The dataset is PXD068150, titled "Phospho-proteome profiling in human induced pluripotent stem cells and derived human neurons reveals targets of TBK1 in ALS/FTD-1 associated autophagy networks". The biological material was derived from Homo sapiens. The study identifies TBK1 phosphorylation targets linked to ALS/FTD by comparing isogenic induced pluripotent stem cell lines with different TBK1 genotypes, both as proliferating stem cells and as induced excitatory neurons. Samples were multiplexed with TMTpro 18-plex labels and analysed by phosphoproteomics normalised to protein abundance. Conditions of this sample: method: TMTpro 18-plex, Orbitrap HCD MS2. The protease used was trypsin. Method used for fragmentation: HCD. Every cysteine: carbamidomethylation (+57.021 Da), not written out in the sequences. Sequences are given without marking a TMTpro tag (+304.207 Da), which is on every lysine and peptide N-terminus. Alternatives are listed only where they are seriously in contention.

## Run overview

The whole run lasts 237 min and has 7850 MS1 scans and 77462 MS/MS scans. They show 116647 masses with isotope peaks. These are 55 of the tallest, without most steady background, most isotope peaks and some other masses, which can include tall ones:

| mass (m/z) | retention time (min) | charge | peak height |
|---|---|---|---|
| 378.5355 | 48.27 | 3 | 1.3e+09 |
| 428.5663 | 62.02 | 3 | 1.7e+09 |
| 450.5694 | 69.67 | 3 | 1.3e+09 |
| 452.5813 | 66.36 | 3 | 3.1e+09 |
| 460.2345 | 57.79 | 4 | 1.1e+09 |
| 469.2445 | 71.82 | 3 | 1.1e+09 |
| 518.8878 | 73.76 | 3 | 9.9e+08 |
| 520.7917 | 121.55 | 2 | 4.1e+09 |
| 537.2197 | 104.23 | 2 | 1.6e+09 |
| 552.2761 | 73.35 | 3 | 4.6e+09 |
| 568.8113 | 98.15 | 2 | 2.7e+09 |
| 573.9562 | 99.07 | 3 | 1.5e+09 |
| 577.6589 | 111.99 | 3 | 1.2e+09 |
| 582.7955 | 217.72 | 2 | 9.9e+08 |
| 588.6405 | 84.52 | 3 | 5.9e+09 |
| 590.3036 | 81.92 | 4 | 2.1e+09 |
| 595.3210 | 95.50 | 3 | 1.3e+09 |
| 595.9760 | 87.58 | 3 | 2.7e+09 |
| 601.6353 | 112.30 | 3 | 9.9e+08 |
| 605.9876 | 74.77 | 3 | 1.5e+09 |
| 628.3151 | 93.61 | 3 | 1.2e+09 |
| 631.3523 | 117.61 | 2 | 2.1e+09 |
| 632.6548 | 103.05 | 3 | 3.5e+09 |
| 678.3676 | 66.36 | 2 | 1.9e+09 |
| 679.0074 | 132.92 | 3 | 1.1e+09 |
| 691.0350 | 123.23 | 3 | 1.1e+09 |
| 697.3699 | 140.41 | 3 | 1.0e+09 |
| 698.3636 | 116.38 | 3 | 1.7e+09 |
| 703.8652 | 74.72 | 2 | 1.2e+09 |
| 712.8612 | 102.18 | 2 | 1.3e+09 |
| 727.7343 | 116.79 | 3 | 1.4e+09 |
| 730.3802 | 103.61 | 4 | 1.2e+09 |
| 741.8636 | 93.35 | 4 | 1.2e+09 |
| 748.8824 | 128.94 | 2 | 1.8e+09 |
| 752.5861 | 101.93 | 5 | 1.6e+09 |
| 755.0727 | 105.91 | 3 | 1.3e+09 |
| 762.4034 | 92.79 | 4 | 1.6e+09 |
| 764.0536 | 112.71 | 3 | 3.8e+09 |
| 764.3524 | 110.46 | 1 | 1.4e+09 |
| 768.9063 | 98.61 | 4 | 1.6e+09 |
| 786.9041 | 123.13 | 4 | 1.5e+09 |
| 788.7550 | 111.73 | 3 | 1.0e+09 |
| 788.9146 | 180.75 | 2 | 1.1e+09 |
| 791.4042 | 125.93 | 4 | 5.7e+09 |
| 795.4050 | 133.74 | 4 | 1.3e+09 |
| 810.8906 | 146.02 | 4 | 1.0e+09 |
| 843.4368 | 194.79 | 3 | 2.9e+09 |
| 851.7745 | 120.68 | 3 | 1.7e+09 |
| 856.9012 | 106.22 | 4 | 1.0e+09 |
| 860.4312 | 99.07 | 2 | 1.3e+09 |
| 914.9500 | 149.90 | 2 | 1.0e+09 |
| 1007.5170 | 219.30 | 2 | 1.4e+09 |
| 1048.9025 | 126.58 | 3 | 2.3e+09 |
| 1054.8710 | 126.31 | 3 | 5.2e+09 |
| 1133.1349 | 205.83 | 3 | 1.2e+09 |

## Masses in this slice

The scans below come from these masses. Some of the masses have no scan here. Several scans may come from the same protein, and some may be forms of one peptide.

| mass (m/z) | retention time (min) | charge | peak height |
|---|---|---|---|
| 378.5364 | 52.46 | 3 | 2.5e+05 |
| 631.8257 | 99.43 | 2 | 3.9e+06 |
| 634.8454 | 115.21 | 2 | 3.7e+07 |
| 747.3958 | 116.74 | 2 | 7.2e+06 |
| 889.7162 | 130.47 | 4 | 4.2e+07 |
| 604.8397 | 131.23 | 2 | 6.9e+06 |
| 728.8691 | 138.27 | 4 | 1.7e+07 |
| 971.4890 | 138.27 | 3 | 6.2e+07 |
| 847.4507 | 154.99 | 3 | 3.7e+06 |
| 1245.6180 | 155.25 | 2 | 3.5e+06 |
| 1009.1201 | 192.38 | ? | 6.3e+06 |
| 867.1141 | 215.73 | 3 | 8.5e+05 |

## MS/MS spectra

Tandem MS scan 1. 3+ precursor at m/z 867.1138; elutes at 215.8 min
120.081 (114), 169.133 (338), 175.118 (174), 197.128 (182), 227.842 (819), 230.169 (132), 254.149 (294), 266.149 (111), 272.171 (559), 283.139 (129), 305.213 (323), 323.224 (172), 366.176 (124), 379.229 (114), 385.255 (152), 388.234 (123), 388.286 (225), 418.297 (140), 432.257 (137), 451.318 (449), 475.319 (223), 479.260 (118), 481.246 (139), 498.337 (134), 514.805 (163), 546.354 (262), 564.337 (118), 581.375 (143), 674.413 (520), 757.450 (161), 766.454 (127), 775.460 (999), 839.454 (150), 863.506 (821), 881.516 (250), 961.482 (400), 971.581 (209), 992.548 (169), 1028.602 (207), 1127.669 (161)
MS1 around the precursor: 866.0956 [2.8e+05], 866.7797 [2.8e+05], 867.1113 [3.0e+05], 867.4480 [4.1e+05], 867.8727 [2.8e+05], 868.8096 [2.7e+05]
Best candidate: LGAQTPVGVS[+79.9663]TLEPGQT[+79.9663]LLPR with an M+1 precursor [about even] or LGAQTPVGVST[+79.9663]LEPGQT[+79.9663]LLPR with an M+1 precursor [about even]
Too few site-determining ions to place the modification firmly.
Protein: FERM, ARHGEF and pleckstrin domain-containing protein 2 (FARP2, O94887)
Fragment ions under the best match: 175.118 = y1; 272.171 = y2; 385.255 = y3; 498.337 = y4; 961.482 = y8; 481.246 = y8(2+); 418.297 = b1; 475.319 = b2; 546.354 = b3; 674.413 = b4; 775.460 = b5; 971.581 = b7; 1028.602 = b8; 1127.669 = b9; 581.375 = y5-H3PO4; 766.454 = y7-H3PO4; 863.506 = y8-H3PO4; 432.257 = y8-H3PO4(2+); 992.548 = y9-H3PO4; 757.450 = b5-H2O; 169.133 = internal PV-CO; 197.128 = internal PV; 254.149 = internal PVG; 283.139 = internal PGQ; 305.213 = tag ion

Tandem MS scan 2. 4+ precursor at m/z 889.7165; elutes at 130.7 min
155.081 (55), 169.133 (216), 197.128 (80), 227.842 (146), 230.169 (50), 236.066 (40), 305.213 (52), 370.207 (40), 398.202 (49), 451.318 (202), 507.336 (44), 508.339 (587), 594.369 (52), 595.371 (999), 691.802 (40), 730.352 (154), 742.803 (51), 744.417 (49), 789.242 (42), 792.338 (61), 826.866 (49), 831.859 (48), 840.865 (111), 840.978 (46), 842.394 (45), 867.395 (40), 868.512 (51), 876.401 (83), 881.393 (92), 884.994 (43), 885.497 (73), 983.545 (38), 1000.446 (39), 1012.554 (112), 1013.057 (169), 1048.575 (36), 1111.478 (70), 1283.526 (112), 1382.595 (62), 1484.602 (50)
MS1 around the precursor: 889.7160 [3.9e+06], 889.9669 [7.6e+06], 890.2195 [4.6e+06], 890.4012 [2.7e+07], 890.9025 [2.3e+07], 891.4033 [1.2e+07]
Best candidate: S[+79.9663]AGELPAAHTAAAPGTPGEAAETPARPGLAK [about even]
Protein: SH2B adapter protein 3 (SH2B3, Q9UQQ2), if the peptide is right
Fragment ions: 451.318 = y1; 884.994 = y15(2+); 1012.554 = y18(2+); 842.394 = b5; 744.417 = b5-H3PO4; 983.545 = b8-H3PO4; 305.213 = tag ion; 885.497 = y15(2+) 13C; 1013.057 = y18(2+) 13C

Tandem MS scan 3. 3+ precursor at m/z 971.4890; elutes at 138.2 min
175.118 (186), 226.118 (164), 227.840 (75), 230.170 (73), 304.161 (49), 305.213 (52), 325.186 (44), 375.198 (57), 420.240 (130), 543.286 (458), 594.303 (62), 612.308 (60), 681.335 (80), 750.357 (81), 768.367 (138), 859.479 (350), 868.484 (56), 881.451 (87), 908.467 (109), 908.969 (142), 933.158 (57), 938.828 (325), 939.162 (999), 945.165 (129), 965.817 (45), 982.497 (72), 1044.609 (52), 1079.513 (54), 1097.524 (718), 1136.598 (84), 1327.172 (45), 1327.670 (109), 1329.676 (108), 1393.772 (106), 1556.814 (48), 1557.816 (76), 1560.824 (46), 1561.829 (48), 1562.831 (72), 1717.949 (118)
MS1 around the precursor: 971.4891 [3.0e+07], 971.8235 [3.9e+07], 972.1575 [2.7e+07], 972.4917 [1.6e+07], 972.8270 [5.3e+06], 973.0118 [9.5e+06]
Best candidate: DSSSSLTDPQVSYVKS[+79.9663]PAAER [almost certain]
Protein: FERM, ARHGEF and pleckstrin domain-containing protein 2 (FARP2, O94887)
Fragment ions: 175.118 = y1; 304.161 = y2; 375.198 = y3; 543.286 = y5; 908.467 = y13(2+); 420.240 = b1; 594.303 = b3; 681.335 = b4; 768.367 = b5; 881.451 = b6; 982.497 = b7; 1097.524 = b8; 612.308 = y6-H3PO4; 1044.609 = y7-H3PO4; 1393.772 = y10-H3PO4; 1717.949 = y13-H3PO4; 859.479 = y13-H3PO4(2+); 750.357 = b5-H2O; 1079.513 = b8-H2O; 1136.598 = b16-H3PO4(2+); 938.828 = precursor-H3PO4(3+); 965.817 = precursor-NH3(3+); 226.118 = internal PQ; 325.186 = internal PQV; 305.213 = tag ion; 908.969 = y13(2+) 13C; 939.162 = precursor-H3PO4(3+) 13C

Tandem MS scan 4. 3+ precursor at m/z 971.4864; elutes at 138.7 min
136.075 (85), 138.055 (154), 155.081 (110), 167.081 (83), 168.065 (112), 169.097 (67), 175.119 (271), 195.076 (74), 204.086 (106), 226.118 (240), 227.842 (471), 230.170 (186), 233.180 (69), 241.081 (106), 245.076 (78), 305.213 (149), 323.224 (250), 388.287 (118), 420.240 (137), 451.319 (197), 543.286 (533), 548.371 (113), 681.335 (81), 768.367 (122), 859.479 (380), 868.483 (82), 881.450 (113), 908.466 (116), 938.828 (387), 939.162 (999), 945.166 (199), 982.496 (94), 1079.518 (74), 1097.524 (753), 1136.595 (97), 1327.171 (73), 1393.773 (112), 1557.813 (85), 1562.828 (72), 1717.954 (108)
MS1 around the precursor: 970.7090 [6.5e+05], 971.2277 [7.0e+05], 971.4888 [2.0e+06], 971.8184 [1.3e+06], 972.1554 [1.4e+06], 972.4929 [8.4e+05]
Same precursor as scan 3. The peaks in common include that scan's b4, b5, b6, b7, b8, y1, y5 and y13(2+).
Best candidate: DSSSSLTDPQVSYVKS[+79.9663]PAAER [more likely than not] or DSSSSLTDPQVS[+79.9663]YVKSPAAER [less likely]
Too few site-determining ions to place the modification firmly.
Protein: FERM, ARHGEF and pleckstrin domain-containing protein 2 (FARP2, O94887)
Fragment ions under the best match: 175.119 = y1; 543.286 = y5; 908.466 = y13(2+); 420.240 = b1; 681.335 = b4; 768.367 = b5; 881.450 = b6; 982.496 = b7; 1097.524 = b8; 1393.773 = y10-H3PO4; 1717.954 = y13-H3PO4; 859.479 = y13-H3PO4(2+); 1079.518 = b8-H2O; 1136.595 = b16-H3PO4(2+); 938.828 = precursor-H3PO4(3+); 169.097 = internal PA; 226.118 = internal PQ; 136.075 = Imm-Y; 305.213 = tag ion; 939.162 = precursor-H3PO4(3+) 13C

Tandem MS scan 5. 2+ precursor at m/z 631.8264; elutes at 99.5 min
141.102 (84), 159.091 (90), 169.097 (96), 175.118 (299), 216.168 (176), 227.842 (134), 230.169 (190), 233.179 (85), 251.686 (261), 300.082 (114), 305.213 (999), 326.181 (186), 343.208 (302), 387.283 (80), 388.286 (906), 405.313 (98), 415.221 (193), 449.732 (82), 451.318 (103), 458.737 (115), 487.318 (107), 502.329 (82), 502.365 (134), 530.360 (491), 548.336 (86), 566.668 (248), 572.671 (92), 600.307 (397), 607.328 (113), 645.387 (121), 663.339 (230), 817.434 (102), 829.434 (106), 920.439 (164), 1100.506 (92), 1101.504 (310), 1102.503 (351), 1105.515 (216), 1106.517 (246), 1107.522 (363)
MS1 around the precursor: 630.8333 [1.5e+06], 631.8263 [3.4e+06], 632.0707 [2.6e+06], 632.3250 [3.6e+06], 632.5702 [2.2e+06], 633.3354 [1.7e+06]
Best candidate: GWDQEPAR [highly likely]
Protein: Lipolysis-stimulated lipoprotein receptor (LSR, Q86X29)
Fragment ions: 175.118 = y1; 343.208 = y3; 600.307 = y5; 663.339 = b3; 920.439 = b5; 326.181 = y3-NH3; 159.091 = Imm-W; 305.213 = tag ion

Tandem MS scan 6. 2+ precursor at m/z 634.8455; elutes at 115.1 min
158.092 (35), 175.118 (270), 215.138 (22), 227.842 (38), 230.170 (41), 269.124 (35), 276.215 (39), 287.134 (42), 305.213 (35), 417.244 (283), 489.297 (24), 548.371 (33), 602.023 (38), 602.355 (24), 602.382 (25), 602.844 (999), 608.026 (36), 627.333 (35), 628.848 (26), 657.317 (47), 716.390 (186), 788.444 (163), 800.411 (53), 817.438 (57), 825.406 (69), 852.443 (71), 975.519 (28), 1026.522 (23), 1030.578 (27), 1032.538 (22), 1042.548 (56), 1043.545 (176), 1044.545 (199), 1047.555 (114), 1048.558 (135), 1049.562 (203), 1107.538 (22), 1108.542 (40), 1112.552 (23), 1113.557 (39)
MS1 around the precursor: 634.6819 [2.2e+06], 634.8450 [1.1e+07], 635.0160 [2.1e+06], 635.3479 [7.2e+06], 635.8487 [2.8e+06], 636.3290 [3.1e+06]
Best candidate: M[+15.9949]TLADIER [almost certain]
Protein: Electrogenic aspartate/glutamate antiporter SLC25A13, mitochondrial (SLC25A13, Q9UJS0)
Fragment ions: 175.118 = y1; 417.244 = y3; 716.390 = y6; 817.438 = y7; 852.443 = b5; 158.092 = y1-NH3; 287.134 = y2-NH3; 800.411 = y7-NH3; 489.297 = b2-CH4SO; 602.382 = b3-CH4SO; 788.444 = b5-CH4SO; 602.844 = precursor-CH4SO(2+); 305.213 = tag ion

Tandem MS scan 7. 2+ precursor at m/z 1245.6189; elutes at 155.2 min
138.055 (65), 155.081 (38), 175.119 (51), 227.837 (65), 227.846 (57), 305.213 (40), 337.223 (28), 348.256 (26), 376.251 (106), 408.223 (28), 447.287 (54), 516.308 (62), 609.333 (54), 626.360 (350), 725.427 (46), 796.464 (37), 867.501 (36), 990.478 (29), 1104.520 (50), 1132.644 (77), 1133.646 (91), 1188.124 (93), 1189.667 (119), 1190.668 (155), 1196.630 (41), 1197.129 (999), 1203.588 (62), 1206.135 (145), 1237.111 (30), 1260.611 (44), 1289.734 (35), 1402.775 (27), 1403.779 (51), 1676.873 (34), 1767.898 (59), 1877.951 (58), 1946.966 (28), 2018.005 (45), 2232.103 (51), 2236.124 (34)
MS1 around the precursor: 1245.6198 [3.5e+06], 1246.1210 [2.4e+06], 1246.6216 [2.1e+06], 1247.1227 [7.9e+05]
Best candidate: AAS[+79.9663]GGSGSENVGPPAAAVPGPLSR [more likely than not] or AASGGS[+79.9663]GSENVGPPAAAVPGPLSR [less likely] or AASGGSGS[+79.9663]ENVGPPAAAVPGPLSR [less likely]
Too few site-determining ions to place the modification firmly.
Protein: Isoform 2 of Serine/threonine-protein kinase TAO2 (TAOK2, Q9UL54-2)
Fragment ions under the best match: 175.119 = y1; 626.360 = y6; 725.427 = y7; 796.464 = y8; 867.501 = y9; 1132.644 = y12; 1189.667 = y13; 1402.775 = y15; 376.251 = b1; 447.287 = b2; 609.333 = y6-NH3; 516.308 = b3-H3PO4; 990.478 = b9-H3PO4; 1104.520 = b10-H3PO4; 1203.588 = b11-H3PO4; 1260.611 = b12-H3PO4; 2018.005 = b21-H3PO4; 348.256 = a1; 1196.630 = precursor-H3PO4(2+); 1237.111 = precursor-NH3(2+); 408.223 = internal PPAAA; 305.213 = tag ion; 1133.646 = y12 13C; 1190.668 = y13 13C

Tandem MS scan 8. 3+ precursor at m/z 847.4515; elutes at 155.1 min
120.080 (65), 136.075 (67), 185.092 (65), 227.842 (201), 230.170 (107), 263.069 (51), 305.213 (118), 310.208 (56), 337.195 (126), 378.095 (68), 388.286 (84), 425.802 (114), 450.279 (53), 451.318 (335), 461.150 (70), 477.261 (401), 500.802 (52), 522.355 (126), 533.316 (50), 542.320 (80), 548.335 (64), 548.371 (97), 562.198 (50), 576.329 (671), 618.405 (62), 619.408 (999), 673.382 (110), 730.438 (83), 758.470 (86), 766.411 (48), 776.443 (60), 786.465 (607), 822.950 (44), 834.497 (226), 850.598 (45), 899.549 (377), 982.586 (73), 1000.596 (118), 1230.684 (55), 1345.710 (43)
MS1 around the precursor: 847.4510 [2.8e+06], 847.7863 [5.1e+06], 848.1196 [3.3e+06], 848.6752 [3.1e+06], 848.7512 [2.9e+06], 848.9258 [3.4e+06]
Best candidate: GDVPILTTEDDM[+15.9949]VSQPAK [almost certain]
Protein: Metaxin-3 (MTX3, Q5HYI7)
Fragment ions: 451.318 = y1; 522.355 = y2; 619.408 = y3; 310.208 = y3(2+); 834.497 = y5; 477.261 = b2; 576.329 = b3; 673.382 = b4; 786.465 = b5; 899.549 = b6; 1000.596 = b7; 1230.684 = b9; 1345.710 = b10; 730.438 = y4-NH3; 982.586 = b7-H2O; 548.335 = a3; 758.470 = a5; 263.069 = internal DM[+15.9949]; 378.095 = internal DDM[+15.9949]; 461.150 = internal TEDD; 305.213 = tag ion

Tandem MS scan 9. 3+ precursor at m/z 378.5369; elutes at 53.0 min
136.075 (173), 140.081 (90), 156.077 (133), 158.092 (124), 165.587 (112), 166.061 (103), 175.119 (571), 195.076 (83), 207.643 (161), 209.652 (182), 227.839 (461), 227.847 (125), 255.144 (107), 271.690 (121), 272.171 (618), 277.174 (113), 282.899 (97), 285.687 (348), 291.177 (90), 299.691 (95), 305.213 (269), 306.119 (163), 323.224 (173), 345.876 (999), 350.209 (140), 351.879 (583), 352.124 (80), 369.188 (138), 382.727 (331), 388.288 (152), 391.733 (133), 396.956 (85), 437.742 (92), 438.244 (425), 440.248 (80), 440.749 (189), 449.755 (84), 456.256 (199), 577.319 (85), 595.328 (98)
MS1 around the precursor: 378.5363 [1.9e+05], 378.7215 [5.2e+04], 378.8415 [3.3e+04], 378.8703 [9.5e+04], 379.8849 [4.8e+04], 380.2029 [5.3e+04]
Best candidate: none found

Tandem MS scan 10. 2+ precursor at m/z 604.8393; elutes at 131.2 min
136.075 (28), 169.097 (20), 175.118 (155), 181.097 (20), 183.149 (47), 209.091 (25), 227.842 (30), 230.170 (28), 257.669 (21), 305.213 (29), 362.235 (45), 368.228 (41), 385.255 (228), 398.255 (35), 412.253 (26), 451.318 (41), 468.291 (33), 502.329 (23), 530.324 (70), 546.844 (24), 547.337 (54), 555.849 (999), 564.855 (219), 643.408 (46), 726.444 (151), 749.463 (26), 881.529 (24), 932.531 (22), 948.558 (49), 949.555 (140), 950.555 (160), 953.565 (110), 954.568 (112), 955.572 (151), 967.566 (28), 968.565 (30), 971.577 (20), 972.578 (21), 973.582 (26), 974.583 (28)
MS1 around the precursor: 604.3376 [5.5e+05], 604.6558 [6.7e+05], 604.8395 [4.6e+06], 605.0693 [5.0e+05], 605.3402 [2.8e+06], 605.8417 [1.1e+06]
Best candidate: GPALT[+79.9663]PIR [almost certain]
Protein: Lipolysis-stimulated lipoprotein receptor (LSR, Q86X29)
Fragment ions: 175.118 = y1; 385.255 = y3; 362.235 = b1; 530.324 = b3; 643.408 = b4; 368.228 = y3-NH3; 468.291 = y4-H3PO4; 749.463 = y7-H3PO4; 726.444 = b5-H3PO4; 502.329 = a3; 555.849 = precursor-H3PO4(2+); 169.097 = internal PA; 305.213 = tag ion

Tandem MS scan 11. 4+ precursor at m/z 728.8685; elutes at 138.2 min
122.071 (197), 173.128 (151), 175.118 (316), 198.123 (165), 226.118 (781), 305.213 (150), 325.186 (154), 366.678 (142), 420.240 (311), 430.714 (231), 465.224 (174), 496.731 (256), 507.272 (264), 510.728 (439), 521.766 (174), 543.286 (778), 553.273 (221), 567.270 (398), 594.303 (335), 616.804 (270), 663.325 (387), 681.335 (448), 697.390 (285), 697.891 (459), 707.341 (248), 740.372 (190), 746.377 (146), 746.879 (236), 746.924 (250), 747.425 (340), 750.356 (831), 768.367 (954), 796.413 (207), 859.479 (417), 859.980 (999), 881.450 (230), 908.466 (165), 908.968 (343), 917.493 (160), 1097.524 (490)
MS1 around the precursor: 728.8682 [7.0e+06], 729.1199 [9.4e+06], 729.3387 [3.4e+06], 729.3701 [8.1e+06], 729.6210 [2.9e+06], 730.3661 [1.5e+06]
Same neutral mass as scan 3, at another charge and at about the same time. Shared peaks include scan 3's b3, b4, b5, b6, b8, y1, y5 and y13(2+).
Best candidate: DSSSSLTDPQVSYVKS[+79.9663]PAAER [highly likely] or DSSSSLTDPQVS[+79.9663]YVKSPAAER [less likely]
Too few site-determining ions to place the modification firmly.
Protein: FERM, ARHGEF and pleckstrin domain-containing protein 2 (FARP2, O94887)
Fragment ions under the best match: 175.118 = y1; 543.286 = y5; 746.377 = y10(2+); 908.466 = y13(2+); 420.240 = b1; 507.272 = b2; 594.303 = b3; 681.335 = b4; 768.367 = b5; 881.450 = b6; 1097.524 = b8; 697.390 = y10-H3PO4(2+); 746.924 = y11-H3PO4(2+); 859.479 = y13-H3PO4(2+); 663.325 = b4-H2O; 750.356 = b5-H2O; 740.372 = a5; 198.123 = internal PQ-CO; 226.118 = internal PQ; 325.186 = internal PQV; 305.213 = tag ion; 697.891 = y10-H3PO4(2+) 13C; 746.879 = y10(2+) 13C; 747.425 = y11-H3PO4(2+) 13C; 908.968 = y13(2+) 13C

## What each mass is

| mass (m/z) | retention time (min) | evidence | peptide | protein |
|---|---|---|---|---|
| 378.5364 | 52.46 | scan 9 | unassigned | - |
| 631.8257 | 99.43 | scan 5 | GWDQEPAR | LSR |
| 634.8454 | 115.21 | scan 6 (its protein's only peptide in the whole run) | M[+15.9949]TLADIER | SLC25A13 (rests on one peptide) |
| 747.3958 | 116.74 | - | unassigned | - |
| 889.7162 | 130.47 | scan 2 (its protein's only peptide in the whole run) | S[+79.9663]AGELPAAHTAAAPGTPGEAAETPARPGLAK (uncertain) | SH2B3, if the peptide is right (rests on one peptide) |
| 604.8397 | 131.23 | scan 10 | GPALT[+79.9663]PIR | LSR |
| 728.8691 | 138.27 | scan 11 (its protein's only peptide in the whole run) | DSSSSLTDPQVSYVKS[+79.9663]PAAER (site uncertain) | FARP2 (rests on one peptide) |
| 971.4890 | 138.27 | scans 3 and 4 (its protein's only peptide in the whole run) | DSSSSLTDPQVSYVKS[+79.9663]PAAER | FARP2 (rests on one peptide) |
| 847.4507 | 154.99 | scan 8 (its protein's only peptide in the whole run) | GDVPILTTEDDM[+15.9949]VSQPAK | MTX3 (rests on one peptide) |
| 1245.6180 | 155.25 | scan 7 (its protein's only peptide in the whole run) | AAS[+79.9663]GGSGSENVGPPAAAVPGPLSR (site uncertain) | TAOK2 (rests on one peptide) |
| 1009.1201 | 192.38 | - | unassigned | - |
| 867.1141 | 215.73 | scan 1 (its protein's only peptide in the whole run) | LGAQTPVGVS[+79.9663]TLEPGQT[+79.9663]LLPR with an M+1 precursor (site uncertain) | FARP2 (rests on one peptide) |

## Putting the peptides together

- Scans 1, 3, 4 and 11: 2 peptides of FERM, ARHGEF and pleckstrin domain-containing protein 2 (FARP2, O94887). These scans cover residues 18-38 and 424-444 of its 1054 residues.
- Scans 5 and 10: 2 peptides of Lipolysis-stimulated lipoprotein receptor (LSR, Q86X29). These scans cover residues 449-456 and 470-477 of its 649 residues.